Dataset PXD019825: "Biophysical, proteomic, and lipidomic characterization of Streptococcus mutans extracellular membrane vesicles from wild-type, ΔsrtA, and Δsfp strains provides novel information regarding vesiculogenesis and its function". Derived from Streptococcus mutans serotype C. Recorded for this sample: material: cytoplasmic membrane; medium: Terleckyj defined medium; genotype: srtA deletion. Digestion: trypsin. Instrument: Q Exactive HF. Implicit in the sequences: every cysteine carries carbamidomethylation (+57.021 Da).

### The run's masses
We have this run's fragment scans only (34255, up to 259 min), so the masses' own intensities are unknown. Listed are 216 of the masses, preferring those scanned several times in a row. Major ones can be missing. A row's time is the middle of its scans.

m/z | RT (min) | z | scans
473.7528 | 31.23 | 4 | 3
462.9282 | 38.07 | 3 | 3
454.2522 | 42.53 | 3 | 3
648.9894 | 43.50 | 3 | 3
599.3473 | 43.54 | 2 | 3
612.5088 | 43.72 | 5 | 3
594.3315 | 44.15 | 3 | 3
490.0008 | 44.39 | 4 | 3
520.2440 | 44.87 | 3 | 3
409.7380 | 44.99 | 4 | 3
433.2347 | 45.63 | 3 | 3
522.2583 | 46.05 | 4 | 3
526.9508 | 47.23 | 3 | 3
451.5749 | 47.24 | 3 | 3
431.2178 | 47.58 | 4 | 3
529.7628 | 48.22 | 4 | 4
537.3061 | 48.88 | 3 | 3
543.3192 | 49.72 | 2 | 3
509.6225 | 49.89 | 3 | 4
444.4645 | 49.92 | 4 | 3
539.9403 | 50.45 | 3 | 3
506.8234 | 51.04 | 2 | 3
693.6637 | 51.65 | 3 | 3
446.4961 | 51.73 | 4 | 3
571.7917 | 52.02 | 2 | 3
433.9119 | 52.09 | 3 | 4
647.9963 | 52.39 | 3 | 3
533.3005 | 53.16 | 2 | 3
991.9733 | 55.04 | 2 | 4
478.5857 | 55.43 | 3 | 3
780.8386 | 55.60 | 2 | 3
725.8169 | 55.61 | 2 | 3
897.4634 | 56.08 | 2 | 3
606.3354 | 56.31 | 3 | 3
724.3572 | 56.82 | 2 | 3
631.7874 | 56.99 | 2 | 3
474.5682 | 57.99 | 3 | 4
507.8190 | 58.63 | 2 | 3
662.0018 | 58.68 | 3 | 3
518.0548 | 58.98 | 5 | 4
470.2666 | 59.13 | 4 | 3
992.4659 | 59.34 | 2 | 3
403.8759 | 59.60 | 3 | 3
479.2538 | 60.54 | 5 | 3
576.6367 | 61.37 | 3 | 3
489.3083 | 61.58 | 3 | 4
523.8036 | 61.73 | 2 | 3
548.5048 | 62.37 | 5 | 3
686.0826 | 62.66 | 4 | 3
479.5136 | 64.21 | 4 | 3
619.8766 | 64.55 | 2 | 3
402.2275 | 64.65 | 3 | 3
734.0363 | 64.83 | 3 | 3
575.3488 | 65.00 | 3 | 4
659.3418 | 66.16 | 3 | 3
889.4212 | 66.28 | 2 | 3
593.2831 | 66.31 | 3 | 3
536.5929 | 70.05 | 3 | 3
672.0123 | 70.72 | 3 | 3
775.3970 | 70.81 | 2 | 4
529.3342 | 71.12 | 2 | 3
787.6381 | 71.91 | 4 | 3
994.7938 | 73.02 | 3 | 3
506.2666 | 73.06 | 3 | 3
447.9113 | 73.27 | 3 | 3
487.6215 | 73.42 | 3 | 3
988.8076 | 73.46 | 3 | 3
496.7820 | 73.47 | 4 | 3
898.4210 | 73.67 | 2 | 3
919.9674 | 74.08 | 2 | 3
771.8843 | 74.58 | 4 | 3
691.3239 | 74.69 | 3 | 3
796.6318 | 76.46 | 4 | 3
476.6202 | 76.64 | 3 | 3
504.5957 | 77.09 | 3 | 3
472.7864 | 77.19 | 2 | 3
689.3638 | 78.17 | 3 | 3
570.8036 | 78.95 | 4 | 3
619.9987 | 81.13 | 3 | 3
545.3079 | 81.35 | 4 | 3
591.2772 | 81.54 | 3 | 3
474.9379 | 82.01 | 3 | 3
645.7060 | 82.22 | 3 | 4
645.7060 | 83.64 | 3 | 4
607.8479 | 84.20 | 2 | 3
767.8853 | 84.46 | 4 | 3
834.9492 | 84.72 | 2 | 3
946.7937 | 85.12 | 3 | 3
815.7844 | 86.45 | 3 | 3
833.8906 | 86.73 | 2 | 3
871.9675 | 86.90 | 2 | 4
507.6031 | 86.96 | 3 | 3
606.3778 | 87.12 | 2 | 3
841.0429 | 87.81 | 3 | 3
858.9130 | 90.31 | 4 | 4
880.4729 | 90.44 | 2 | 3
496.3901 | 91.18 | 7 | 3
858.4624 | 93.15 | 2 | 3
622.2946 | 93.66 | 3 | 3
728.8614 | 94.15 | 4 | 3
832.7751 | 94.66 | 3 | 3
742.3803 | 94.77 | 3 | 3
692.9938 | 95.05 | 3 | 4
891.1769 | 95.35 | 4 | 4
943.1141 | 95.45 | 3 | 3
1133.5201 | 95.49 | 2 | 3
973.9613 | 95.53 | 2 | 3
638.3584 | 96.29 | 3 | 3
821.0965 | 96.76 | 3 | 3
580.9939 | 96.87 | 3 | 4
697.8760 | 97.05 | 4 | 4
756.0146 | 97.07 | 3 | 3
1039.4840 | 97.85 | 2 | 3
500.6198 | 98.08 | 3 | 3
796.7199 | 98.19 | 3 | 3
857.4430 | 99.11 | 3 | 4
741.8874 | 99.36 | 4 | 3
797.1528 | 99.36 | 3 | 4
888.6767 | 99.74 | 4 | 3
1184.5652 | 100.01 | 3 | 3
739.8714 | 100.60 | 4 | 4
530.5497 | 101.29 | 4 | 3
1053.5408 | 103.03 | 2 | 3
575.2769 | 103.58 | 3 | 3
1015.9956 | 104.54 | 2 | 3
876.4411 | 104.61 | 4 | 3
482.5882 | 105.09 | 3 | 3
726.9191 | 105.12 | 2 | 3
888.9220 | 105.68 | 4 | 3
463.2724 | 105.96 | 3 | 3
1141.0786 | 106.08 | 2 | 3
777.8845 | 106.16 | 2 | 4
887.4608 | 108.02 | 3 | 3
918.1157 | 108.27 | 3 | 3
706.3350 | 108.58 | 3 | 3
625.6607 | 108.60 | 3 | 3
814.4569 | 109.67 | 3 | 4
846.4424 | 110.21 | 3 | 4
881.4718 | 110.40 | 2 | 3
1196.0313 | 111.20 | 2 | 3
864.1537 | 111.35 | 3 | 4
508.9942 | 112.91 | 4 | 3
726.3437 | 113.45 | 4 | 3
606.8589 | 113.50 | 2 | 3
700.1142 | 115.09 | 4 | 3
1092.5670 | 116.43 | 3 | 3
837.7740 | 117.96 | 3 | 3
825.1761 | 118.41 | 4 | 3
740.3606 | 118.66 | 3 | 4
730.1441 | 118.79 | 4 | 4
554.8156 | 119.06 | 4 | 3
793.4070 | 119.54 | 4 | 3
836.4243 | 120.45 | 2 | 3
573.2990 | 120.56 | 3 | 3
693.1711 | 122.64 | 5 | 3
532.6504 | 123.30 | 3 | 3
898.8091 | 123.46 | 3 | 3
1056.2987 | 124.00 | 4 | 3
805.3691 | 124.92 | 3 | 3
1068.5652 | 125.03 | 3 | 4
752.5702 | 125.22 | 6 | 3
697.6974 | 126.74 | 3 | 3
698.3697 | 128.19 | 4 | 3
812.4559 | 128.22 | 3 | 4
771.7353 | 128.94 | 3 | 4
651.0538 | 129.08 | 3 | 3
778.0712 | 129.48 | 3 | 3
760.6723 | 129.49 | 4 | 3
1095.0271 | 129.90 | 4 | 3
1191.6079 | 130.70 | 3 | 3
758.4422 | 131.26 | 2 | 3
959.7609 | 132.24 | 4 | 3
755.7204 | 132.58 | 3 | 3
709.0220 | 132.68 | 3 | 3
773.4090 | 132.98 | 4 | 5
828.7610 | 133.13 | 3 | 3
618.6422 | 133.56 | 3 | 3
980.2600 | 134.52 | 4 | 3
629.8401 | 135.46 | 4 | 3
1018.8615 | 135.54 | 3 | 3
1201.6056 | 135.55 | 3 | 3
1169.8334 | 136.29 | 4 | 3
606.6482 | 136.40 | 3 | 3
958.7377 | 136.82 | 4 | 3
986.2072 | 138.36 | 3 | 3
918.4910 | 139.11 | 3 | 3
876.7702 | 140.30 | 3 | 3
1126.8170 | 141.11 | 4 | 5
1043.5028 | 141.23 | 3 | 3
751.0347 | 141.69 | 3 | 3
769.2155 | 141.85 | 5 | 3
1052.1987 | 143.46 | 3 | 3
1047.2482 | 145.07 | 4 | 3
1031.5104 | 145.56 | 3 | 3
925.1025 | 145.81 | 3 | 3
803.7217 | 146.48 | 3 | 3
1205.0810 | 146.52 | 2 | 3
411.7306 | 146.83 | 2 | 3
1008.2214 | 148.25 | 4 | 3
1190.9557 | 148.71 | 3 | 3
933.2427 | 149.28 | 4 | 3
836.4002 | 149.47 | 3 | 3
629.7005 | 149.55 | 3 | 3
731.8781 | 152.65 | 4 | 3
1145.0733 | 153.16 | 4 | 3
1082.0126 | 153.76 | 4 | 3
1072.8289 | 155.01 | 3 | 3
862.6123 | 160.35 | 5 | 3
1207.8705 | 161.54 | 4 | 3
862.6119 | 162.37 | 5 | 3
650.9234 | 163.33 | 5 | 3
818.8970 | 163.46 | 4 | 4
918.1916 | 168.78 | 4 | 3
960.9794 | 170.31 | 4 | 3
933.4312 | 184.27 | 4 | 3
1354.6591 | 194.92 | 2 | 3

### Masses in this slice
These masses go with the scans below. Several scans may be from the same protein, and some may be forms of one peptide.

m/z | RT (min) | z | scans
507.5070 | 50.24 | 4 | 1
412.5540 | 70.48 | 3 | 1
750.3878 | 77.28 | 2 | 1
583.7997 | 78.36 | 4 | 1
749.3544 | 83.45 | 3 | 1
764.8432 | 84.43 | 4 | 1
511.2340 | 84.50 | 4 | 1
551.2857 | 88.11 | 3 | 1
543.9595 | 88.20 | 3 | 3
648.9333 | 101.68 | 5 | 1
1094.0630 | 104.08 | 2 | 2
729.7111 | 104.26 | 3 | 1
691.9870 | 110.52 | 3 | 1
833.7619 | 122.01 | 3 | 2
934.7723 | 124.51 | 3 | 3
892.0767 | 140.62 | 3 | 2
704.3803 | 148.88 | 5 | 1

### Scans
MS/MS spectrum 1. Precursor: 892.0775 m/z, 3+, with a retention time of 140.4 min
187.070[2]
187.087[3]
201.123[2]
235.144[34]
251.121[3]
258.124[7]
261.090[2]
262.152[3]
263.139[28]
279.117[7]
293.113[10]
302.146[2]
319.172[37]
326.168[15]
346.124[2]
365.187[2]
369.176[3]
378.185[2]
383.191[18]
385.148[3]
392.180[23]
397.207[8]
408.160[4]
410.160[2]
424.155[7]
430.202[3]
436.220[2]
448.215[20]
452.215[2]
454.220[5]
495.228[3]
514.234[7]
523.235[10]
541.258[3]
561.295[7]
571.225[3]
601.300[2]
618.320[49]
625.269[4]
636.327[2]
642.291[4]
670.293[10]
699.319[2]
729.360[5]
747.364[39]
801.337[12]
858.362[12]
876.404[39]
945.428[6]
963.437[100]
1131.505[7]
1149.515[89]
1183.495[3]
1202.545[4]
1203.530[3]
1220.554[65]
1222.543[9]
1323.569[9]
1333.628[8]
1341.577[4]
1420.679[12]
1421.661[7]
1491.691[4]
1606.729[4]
Fragment annotation: y2 +SR at 262.152 | y3 +G at 319.172 | y4 +E at 448.215 | y5 +L at 561.295 | y6 +G at 618.320 | y7 +E at 747.364 | y8 +E at 876.404 | y9 +S at 963.437 | y10 +W at 1149.515 | y11 +A at 1220.554 | y12 +I at 1333.628 | y13 +S at 1420.679 | y14 +A at 1491.691 | y15 +D at 1606.729 | b2 +VY at 263.139 | b3 +E at 392.180 | b5 +MF at 670.293 | b6 +M at 801.337 | b7 +G at 858.362 | b10 +PLD at 1183.495 | b12 +AS at 1341.577 | y3-NH3 at 302.146 | y4-H2O at 430.202 | y6-NH3 at 601.300 | y7-H2O at 729.360 | y7-H2O^2+ at 365.187 | y9-H2O at 945.428 | y10-H2O at 1131.505 | y11-H2O at 1202.545 | y11-NH3 at 1203.530 | b12-H2O at 1323.569 | a2 at 235.144 | a5 at 642.291 | int. DA at 187.070 | int. SI at 201.123 | int. MF-CO at 251.121 | int. AW at 258.124 | int. EM at 261.090 | int. MF at 279.117 | int. YE at 293.113 | int. PLD at 326.168 | int. SEE at 346.124 | int. GPLD at 383.191 | int. PLDA at 397.207 | int. EMF at 408.160 | int. YEM at 424.155 | int. YEMF at 571.225
Putative IDs:
1. VYEMFMGPLDASIAWSEEGLEGSR (0.99)
Source protein: Leucine--tRNA ligase (leuS, Q8DS85)

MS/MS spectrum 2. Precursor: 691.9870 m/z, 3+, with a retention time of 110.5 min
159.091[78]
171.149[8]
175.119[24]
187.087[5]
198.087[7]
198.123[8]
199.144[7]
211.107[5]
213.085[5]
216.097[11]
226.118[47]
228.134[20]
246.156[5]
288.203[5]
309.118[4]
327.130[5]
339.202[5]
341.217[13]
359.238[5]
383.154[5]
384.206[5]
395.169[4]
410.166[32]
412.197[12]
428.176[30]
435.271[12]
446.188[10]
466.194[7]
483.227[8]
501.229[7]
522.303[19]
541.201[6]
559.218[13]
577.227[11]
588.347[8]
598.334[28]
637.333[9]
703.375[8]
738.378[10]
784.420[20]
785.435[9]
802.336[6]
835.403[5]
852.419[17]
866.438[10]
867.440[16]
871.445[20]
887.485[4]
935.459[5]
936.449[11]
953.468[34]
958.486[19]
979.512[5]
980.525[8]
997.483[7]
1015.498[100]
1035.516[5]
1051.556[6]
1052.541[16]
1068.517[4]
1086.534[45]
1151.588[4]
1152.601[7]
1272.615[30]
Fragment annotation: y1 +R at 175.119 | y2 +L at 288.203 | y3 +F at 435.271 | y4 +Y at 598.334 | y5 +W at 784.420 | y6 +S at 871.445 | y8 +GS at 1015.498 | y9 +A at 1086.534 | y10 +W at 1272.615 | b4 at 446.188 | b5 +M at 577.227 | b7 +PQ at 802.336 | y8-H2O at 997.483 | y9-H2O at 1068.517 | b2-H2O at 213.085 | b3-H2O at 327.130 | b4-H2O at 428.176 | b5-H2O at 559.218 | int. TN-H2O at 198.087 | int. PQ-CO at 198.123 | int. TN at 216.097 | int. PQ at 226.118 | int. PQW at 412.197 | immonium W at 159.091
Putative IDs:
1. ETNTMPQWAGSSWYFLR (0.99)
Source protein: Leucine--tRNA ligase (leuS, Q8DS85)
Likely interfering peptide: VQLVGDDFFVTNTDYLAR, 3+, precursor 691.68. Ions: b2 at 228.134 | y2 at 246.156 | b3 at 341.217 | y3 at 359.238 | y4 at 522.303 | y5 at 637.333 | y6 at 738.378 | y7 at 852.419 | y8 at 953.468 | y9 at 1052.541

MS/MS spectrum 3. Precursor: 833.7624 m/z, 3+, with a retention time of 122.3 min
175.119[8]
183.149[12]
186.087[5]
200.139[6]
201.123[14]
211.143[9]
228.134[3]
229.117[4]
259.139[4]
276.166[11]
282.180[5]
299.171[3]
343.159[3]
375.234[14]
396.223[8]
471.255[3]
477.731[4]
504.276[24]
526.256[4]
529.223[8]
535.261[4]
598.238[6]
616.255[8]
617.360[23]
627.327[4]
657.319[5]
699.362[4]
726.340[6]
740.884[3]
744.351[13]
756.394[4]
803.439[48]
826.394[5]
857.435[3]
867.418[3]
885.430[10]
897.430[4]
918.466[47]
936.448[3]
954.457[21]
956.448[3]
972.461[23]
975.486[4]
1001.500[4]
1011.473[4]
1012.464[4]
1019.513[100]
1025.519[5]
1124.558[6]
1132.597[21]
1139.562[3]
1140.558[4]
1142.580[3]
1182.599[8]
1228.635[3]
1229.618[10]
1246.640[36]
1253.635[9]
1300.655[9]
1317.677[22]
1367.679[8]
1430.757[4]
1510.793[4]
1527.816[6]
Fragment annotation: y1 +R at 175.119 | y2 +T at 276.166 | y3 +V at 375.234 | y4 +E at 504.276 | y5 +L at 617.360 | y6 +W at 803.439 | y7 +D at 918.466 | y8 +T at 1019.513 | y9 +L at 1132.597 | y10 +N at 1246.640 | y11 +A at 1317.677 | y12 +L at 1430.757 | y13 +P at 1527.816 | b2 +DI at 229.117 | b7 at 699.362 | b8 +G at 756.394 | b9 +E at 885.430 | b10 +S at 972.461 | b11^2+ +P at 535.261 | b12 +L at 1182.599 | b13 +A at 1253.635 | b13^2+ at 627.327 | b14 +N at 1367.679 | b15^2+ +L at 740.884 | y2-NH3 at 259.139 | y8-H2O at 1001.500 | y10-H2O at 1228.635 | y10-NH3 at 1229.618 | y11-NH3 at 1300.655 | y13-NH3 at 1510.793 | b9-H2O at 867.418 | b10-H2O at 954.457 | b10-H2O^2+ at 477.731 | b11-H2O^2+ at 526.256 | a2 at 201.123 | a9 at 857.435 | int. PL-CO at 183.149 | int. AN at 186.087 | int. NL-CO at 200.139 | int. PL at 211.143 | int. NL at 228.134 | int. PLA at 282.180 | int. LAN at 299.171 | int. PSGT at 343.159 | int. PLAN at 396.223 | int. PSGTGE at 529.223
Putative IDs:
1. DIKPSGTGESPLANLTDWLEVTR (0.99)
Source protein: Leucine--tRNA ligase (leuS, Q8DS85)

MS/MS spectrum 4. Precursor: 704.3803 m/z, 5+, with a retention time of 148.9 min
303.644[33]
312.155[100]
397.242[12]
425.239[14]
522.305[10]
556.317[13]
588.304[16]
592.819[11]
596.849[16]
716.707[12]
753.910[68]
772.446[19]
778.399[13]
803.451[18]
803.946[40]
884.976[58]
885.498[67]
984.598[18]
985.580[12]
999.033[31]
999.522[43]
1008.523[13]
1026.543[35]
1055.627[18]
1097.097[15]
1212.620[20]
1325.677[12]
Fragment annotation: nothing assigned
Putative IDs: none found

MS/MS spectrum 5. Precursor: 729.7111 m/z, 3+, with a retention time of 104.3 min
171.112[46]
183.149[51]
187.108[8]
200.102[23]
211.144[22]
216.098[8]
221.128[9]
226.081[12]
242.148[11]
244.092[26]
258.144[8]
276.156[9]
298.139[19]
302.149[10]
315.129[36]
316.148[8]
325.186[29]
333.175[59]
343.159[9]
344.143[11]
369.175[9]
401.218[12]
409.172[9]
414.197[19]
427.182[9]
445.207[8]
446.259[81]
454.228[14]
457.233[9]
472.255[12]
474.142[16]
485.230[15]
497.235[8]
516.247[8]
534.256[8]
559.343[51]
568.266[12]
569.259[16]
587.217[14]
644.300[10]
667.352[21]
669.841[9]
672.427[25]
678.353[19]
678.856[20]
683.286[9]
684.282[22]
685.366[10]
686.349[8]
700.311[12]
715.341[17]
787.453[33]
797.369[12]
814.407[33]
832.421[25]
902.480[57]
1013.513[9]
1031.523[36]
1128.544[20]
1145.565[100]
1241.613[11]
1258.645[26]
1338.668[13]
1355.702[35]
Fragment annotation: y2 +EK at 276.156 | y3 +G at 333.175 | y4 +L at 446.259 | y5 +I at 559.343 | y6 +I at 672.427 | y7 +D at 787.453 | y8 +D at 902.480 | y9 +E at 1031.523 | y10 +N at 1145.565 | y11 +L at 1258.645 | y12 +P at 1355.702 | y12^2+ at 678.353 | b2 +AV at 171.112 | b3 +A at 242.148 | b5 +QD at 485.230 | b8 +VTF at 832.421 | y2-H2O at 258.144 | y3-NH3 at 316.148 | y9-H2O at 1013.513 | y10-NH3 at 1128.544 | y11-NH3 at 1241.613 | y12-NH3 at 1338.668 | y12-NH3^2+ at 669.841 | b8-H2O at 814.407 | int. PL-CO at 183.149 | int. AQ at 200.102 | int. PL at 211.144 | int. QD-CO at 216.098 | int. QD at 244.092 | int. AQD at 315.129 | int. PLN at 325.186 | int. QDV at 343.159 | int. DDI at 344.143 | int. VAQD at 414.197 | int. PLNE at 454.228 | int. FPLN at 472.255 | int. NEDD at 474.142 | int. PLNEDD at 684.282 | y12^2+ isotope at 678.856
Putative IDs:
1. AVAQDVTFPLNEDDIILGEK (0.99)
Source protein: Peptide deformylase (def, Q8DWC2)

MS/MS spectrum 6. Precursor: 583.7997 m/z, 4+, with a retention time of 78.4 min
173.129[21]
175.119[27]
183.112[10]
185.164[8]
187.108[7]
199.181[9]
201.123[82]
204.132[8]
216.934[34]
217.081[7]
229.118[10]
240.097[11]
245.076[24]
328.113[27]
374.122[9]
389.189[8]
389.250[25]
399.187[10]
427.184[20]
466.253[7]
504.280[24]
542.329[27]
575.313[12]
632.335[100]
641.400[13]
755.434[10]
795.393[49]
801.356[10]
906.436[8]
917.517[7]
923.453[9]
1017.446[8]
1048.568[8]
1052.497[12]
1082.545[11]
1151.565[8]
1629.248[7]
Fragment annotation: y1 +R at 175.119 | y3 +TL at 389.250 | y4 +D at 504.280 | y5 +A at 575.313 | y6 +G at 632.335 | y7 +Y at 795.393 | y8 +Q at 923.453 | y9 +E at 1052.497 | y10 +V at 1151.565 | b2 +SL at 201.123 | b5 +KNV at 542.329 | b6 +V at 641.400 | b7 +N at 755.434 | b10 +PDD at 1082.545 | y8-NH3 at 906.436 | b2-H2O at 183.112 | a2 at 173.129 | int. DT at 217.081 | int. VE at 229.118 | int. PDD at 328.113 | int. PDDV at 427.184
Putative IDs:
1. SLKNVVNPDDVVEQYGADTLR (0.99)
Source protein: Leucine--tRNA ligase (leuS, Q8DS85)

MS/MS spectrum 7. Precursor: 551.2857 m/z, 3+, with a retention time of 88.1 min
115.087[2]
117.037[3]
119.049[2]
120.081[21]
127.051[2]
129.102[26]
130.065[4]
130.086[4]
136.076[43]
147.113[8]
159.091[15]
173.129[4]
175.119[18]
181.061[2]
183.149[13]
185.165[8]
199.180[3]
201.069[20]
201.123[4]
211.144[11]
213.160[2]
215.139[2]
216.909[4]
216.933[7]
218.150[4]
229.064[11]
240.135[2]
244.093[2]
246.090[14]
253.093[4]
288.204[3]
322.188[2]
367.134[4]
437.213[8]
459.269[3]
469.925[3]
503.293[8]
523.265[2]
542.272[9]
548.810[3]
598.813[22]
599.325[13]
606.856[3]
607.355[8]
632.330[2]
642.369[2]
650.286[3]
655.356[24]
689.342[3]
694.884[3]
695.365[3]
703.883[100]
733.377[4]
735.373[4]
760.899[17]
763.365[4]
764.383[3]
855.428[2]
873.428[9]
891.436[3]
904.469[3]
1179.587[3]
Fragment annotation: nothing assigned
Putative IDs: none found

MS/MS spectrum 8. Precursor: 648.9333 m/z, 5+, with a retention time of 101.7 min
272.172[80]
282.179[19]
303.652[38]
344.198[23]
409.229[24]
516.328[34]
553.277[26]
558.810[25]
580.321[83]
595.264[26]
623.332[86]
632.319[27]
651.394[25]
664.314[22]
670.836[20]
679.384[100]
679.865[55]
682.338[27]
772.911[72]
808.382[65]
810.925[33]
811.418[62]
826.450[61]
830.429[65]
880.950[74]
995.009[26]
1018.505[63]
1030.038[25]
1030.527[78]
Fragment annotation: y5 at 516.328 | y10^2+ at 558.810 | y11^2+ +E at 623.332 | y12^2+ +L at 679.865 | y13^2+ +W at 772.911 | y14^2+ +D at 830.429 | y15^2+ +T at 880.950 | y18^2+ +ANL at 1030.038 | b7-NH3 at 682.338 | int. PLA at 282.179
Putative IDs:
1. DIKPSGTGESPLANLTDWLEVTREDGVKGR (0.90)
Source protein: Leucine--tRNA ligase (leuS, Q8DS85)

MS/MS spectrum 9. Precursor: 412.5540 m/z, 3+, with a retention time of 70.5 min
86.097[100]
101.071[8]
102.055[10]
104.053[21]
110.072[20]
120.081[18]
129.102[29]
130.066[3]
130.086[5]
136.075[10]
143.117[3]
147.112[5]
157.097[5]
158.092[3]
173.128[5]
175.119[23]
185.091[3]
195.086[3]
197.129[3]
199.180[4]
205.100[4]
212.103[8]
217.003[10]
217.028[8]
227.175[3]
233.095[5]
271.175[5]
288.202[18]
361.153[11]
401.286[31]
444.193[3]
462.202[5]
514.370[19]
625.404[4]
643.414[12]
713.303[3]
Fragment annotation: y1 +R at 175.119 | y2 +L at 288.202 | y3 +I at 401.286 | y4 +I at 514.370 | y5 +E at 643.414 | b2 +TM at 233.095 | b3 +Q at 361.153 | b4 +T at 462.202 | y1-NH3 at 158.092 | y2-NH3 at 271.175 | y5-H2O at 625.404 | b4-H2O at 444.193 | a2 at 205.100 | int. II-CO at 199.180 | int. II at 227.175 | immonium L/I at 86.097 | immonium Q at 101.071 | immonium E at 102.055 | immonium M at 104.053
Putative IDs:
1. TMQTMEIILR (0.99)
Source protein: Histidine phosphatase family protein (IGS65_008010, A0A0A8K891)

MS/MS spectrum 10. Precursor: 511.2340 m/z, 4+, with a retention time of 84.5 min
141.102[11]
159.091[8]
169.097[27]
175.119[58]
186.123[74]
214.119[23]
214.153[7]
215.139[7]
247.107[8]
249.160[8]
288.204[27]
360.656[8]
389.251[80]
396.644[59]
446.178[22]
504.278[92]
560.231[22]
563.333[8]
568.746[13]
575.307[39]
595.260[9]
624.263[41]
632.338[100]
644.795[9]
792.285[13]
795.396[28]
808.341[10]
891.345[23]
Relative to scan 6, the neutral mass is about 290.26 Da lighter. The peaks in common include scan 6's y1, y3, y4, y6 and y7. Moved by the same mass: that scan's b10 to 792.285 (b7 here).
Fragment annotation: y1 +R at 175.119 | y2 +L at 288.204 | y3 +T at 389.251 | y4 +D at 504.278 | y6 +GA at 632.338 | y7 +Y at 795.396 | y14^2+ at 808.341 | b2 +NV at 214.119 | b7 at 792.285 | b8 +V at 891.345 | a2 at 186.123 | int. TL at 215.139
Putative IDs:
1. NVVNPDDVVEQYGADTLR plus a calcium ion in place of two protons (+37.947 Da), site not determined (0.90)
Source protein: Leucine--tRNA ligase (leuS, Q8DS85)

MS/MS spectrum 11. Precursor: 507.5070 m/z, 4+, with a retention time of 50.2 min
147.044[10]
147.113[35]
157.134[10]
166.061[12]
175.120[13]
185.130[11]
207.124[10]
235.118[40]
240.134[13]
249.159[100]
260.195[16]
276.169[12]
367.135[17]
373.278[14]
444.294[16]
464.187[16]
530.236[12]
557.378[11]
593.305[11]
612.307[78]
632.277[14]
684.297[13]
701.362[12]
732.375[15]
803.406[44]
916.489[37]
Fragment annotation: y1 +K at 147.113 | y2 +L at 260.195 | y3 +L at 373.278 | y6 +DED at 732.375 | y7 +A at 803.406 | y8 +L at 916.489 | y12^2+ at 701.362 | a2 at 249.159 | int. PH-CO at 207.124 | int. PH at 235.118 | int. HND at 367.135 | int. DPHN at 464.187
Putative IDs:
1. YIDPHNDQKLADEDLLK (0.90)
Source protein: Leucine--tRNA ligase (leuS, Q8DS85)

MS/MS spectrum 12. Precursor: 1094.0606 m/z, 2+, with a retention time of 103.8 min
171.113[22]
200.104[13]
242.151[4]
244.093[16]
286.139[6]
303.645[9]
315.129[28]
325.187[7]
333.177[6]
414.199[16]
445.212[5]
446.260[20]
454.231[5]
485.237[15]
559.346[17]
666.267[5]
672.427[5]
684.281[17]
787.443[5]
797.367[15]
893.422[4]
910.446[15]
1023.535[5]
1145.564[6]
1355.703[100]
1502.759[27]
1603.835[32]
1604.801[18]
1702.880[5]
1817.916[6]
The same neutral mass as scan 5, in a different charge state and at about the same time. Recurring here: that scan's b5, y3, y4, y5, y6, y7, y10 and y12.
Fragment annotation: y3 +GEK at 333.177 | y4 +L at 446.260 | y5 +I at 559.346 | y6 +I at 672.427 | y7 +D at 787.443 | y10 +NED at 1145.564 | y12 +PL at 1355.703 | y13 +F at 1502.759 | y14 +T at 1603.835 | y15 +V at 1702.880 | y16 +D at 1817.916 | b2 +AV at 171.113 | b3 +A at 242.151 | b5 +QD at 485.237 | int. AQ at 200.104 | int. QD at 244.093 | int. AQD at 315.129 | int. PLN at 325.187 | int. VAQD at 414.199 | int. PLNE at 454.231 | int. PLNEDD at 684.281
Putative IDs:
1. AVAQDVTFPLNEDDIILGEK (0.99)
Source protein: Peptide deformylase (def, Q8DWC2)

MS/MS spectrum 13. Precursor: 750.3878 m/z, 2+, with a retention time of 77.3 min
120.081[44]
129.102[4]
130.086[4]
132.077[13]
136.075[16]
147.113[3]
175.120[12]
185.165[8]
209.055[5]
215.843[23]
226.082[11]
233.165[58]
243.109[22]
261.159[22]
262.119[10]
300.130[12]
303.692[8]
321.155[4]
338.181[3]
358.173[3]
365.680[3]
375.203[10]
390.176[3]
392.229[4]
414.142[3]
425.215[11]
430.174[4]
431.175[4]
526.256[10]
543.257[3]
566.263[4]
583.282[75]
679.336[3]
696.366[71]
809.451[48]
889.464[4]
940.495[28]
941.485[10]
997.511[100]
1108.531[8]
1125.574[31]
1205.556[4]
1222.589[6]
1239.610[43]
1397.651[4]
Fragment annotation: y1 +R at 175.120 | y2 +Y at 338.181 | y3 +S at 425.215 | y4 +T at 526.256 | y5 +G at 583.282 | y6 +L at 696.366 | y7 +I at 809.451 | y8 +M at 940.495 | y9 +G at 997.511 | y10 +Q at 1125.574 | y11 +N at 1239.610 | b2 +LF at 261.159 | b3 +N at 375.203 | y2-NH3 at 321.155 | y5-NH3 at 566.263 | y6-NH3 at 679.336 | y10-NH3 at 1108.531 | y11-NH3 at 1222.589 | b3-NH3 at 358.173 | b5-NH3 at 543.257 | a2 at 233.165 | int. NQ at 243.109 | int. FN at 262.119 | int. NQG at 300.130 | int. FNQ at 390.176 | immonium F at 120.081 | immonium Y at 136.075
Putative IDs:
1. LFNQGMILGTSYR (0.99)
Source protein: Leucine--tRNA ligase (leuS, Q8DS85)

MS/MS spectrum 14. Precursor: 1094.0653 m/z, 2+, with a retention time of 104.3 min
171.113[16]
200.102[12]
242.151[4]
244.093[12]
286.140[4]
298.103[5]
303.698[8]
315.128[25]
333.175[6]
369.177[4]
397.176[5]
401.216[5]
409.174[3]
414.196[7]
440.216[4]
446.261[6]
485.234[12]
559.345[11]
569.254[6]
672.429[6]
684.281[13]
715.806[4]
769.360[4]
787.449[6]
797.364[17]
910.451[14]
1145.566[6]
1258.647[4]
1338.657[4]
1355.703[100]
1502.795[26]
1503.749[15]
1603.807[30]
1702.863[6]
Same neutral mass as scan 5, in a different charge state and at about the same time. Recurring here: scan 5's y3, y4, y5, y6, y7, y10, y11 and y12.
Fragment annotation: y3 +GEK at 333.175 | y4 +L at 446.261 | y5 +I at 559.345 | y6 +I at 672.429 | y7 +D at 787.449 | y10 +NED at 1145.566 | y11 +L at 1258.647 | y12 +P at 1355.703 | y14 +TF at 1603.807 | y15 +V at 1702.863 | b2 +AV at 171.113 | b3 +A at 242.151 | b5 +QD at 485.234 | y12-NH3 at 1338.657 | int. AQ at 200.102 | int. QD at 244.093 | int. AQD at 315.128 | int. VAQD at 414.196 | int. PLNED at 569.254 | int. PLNEDD at 684.281
Putative IDs:
1. AVAQDVTFPLNEDDIILGEK (0.99)
Source protein: Peptide deformylase (def, Q8DWC2)

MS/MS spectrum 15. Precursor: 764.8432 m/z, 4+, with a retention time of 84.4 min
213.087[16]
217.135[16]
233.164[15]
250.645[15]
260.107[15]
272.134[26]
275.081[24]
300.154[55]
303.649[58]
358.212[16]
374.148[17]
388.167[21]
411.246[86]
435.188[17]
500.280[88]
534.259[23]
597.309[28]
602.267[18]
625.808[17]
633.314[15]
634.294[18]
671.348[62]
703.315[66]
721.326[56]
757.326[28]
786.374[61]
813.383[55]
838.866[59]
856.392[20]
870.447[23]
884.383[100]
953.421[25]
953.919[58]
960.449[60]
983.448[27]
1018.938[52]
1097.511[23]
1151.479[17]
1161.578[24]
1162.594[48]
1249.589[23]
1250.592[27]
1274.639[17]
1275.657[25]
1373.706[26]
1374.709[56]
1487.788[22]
Fragment annotation: y3 +HVR at 411.246 | y5 +AD at 597.309 | y7 +TD at 813.383 | y8 +F at 960.449 | y9 +H at 1097.511 | y14^2+ at 838.866 | y15^3+ +Q at 602.267 | y16^2+ +T at 953.421 | y17^2+ +M at 1018.938 | b3 +AEV at 300.154 | b5 +AY at 534.259 | int. VCN at 374.148 | int. CNI at 388.167 | int. FTDA at 435.188
Putative IDs:
1. AEVAYVCNIMTQYGETEHFTDADHVR (0.99)
Source protein: Putative gluconeogenesis factor (IGS65_001805, A0AAX1K403)

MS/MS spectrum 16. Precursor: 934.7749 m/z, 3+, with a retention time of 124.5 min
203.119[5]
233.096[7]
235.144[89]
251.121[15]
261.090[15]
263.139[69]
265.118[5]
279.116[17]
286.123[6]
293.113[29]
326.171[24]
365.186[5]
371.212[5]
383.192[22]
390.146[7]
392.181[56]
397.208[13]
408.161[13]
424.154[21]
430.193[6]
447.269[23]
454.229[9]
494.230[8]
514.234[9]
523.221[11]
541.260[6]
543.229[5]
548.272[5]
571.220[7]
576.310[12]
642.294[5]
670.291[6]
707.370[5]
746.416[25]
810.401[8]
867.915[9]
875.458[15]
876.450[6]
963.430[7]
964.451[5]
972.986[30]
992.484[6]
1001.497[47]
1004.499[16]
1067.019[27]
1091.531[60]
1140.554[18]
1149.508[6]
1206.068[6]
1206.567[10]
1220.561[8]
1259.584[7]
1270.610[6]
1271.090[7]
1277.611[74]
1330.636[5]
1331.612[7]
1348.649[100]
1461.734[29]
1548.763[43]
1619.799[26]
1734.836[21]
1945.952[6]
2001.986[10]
Compared with scan 1, the neutral mass is about 128.09 Da heavier. Shared peaks include scan 1's b2, b3 and b5. Moved by the same mass: scan 1's y3 to 447.269 (y4 here), y4 to 576.310 (y5 here), y6 to 746.416 (y7 here), y7 to 875.458 (y8 here), y8 to 1004.499 (y9 here).
Fragment annotation: y4 at 447.269 | y5 +E at 576.310 | y7 +GL at 746.416 | y8 +E at 875.458 | y9 +E at 1004.499 | y10 +S at 1091.531 | y11 +W at 1277.611 | y12 +A at 1348.649 | y13 +I at 1461.734 | y14 +S at 1548.763 | y15 +A at 1619.799 | y15^2+ at 810.401 | y16 +D at 1734.836 | y16^2+ at 867.915 | y18^2+ +PL at 972.986 | y19 +G at 2001.986 | y19^2+ at 1001.497 | y20^2+ +M at 1067.019 | y21^2+ +F at 1140.554 | y22^2+ +M at 1206.068 | b2 +VY at 263.139 | b3 +E at 392.181 | b4 +M at 523.221 | b5 +F at 670.291 | y12-H2O at 1330.636 | y12-NH3 at 1331.612 | y19-H2O^2+ at 992.484 | a2 at 235.144 | a5 at 642.294 | int. EM-CO at 233.096 | int. MF-CO at 251.121 | int. EM at 261.090 | int. YE-CO at 265.118 | int. MF at 279.116 | int. MGP at 286.123 | int. YE at 293.113 | int. PLD at 326.171 | int. GPLD at 383.192 | int. EMF-H2O at 390.146 | int. PLDA at 397.208 | int. EMF at 408.161 | int. YEM at 424.154 | int. YEMF at 571.220 | y22^2+ isotope at 1206.567
Putative IDs:
1. VYEMFMGPLDASIAWSEEGLEGSRK (0.99)
Source protein: Leucine--tRNA ligase (leuS, Q8DS85)

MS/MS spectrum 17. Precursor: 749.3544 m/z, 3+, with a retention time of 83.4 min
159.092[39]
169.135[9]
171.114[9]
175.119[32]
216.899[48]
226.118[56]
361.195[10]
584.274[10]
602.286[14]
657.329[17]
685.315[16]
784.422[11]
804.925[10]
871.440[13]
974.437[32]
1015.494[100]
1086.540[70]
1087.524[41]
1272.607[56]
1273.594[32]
Against scan 2, the neutral mass is about 172.10 Da heavier. Shared peaks include that scan's y1, y5, y6, y8, y9 and y10. Shifted by that mass: that scan's b7 to 974.437 (b8 here).
Fragment annotation: y1 +R at 175.119 | y5 at 784.422 | y6 +S at 871.440 | y8 +GS at 1015.494 | y9 +A at 1086.540 | y10 +W at 1272.607 | b5 at 602.286 | b8 +M[Oxidation]PQ at 974.437 | b5-H2O at 584.274 | int. PQ at 226.118 | immonium W at 159.092
Putative IDs:
1. RETNTM[Oxidation]PQWAGSSWYFLR (0.90)
Source protein: Leucine--tRNA ligase (leuS, Q8DS85)

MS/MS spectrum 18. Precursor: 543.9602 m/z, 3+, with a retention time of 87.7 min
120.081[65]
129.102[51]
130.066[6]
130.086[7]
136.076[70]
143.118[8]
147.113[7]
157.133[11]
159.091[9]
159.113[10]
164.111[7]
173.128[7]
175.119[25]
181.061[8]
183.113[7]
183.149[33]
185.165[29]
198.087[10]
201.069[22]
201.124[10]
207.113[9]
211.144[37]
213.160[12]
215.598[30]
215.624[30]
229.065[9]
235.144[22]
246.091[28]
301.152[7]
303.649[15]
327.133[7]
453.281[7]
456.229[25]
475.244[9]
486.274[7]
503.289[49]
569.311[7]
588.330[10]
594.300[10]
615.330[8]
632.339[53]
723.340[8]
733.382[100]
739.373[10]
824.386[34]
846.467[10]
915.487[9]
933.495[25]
Fragment annotation: y1 +R at 175.119 | y4 +SQL at 503.289 | y5 +E at 632.339 | y6 +T at 733.382 | y7 +L at 846.467 | y8 +S at 933.495 | b2 +MN at 246.091 | b4 +PL at 456.229 | b5 +I at 569.311 | y4-NH3 at 486.274 | y8-H2O at 915.487 | b2-NH3 at 229.065
Putative IDs:
1. MNPLIQSLTESQLR (0.99)
Source protein: Large ribosomal subunit protein bL19 (rplS, Q8DTP5)

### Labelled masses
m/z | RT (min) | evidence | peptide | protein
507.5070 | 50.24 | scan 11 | YIDPHNDQKLADEDLLK | leuS
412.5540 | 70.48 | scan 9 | TMQTMEIILR | Histidine phosphatase family protein (A0A0A8K891)
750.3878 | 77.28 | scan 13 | LFNQGMILGTSYR | leuS
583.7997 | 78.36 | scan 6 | SLKNVVNPDDVVEQYGADTLR | leuS
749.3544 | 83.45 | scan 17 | RETNTM[Oxidation]PQWAGSSWYFLR | leuS
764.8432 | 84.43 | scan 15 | AEVAYVCNIMTQYGETEHFTDADHVR | Putative gluconeogenesis factor (A0AAX1K403)
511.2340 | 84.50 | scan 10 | NVVNPDDVVEQYGADTLR, carrying a calcium ion in place of two protons (+37.947 Da) at an undetermined site | leuS
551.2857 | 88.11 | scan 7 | no label | -
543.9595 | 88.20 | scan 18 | MNPLIQSLTESQLR | rplS
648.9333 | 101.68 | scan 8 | DIKPSGTGESPLANLTDWLEVTREDGVKGR | leuS
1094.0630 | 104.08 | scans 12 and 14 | AVAQDVTFPLNEDDIILGEK | def
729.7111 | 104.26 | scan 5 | AVAQDVTFPLNEDDIILGEK | def
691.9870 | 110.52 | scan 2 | ETNTMPQWAGSSWYFLR | leuS
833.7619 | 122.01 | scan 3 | DIKPSGTGESPLANLTDWLEVTR | leuS
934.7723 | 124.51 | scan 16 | VYEMFMGPLDASIAWSEEGLEGSRK | leuS
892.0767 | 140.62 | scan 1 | VYEMFMGPLDASIAWSEEGLEGSR | leuS
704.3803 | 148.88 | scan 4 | no label | -

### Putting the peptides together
- Scans 1, 2, 3, 6, 8, 10, 11, 13, 16 and 17: 10 peptides of Leucine--tRNA ligase (leuS, Q8DS85). These scans cover residues 456-520, 564-576 and 614-659 of its 833 residues.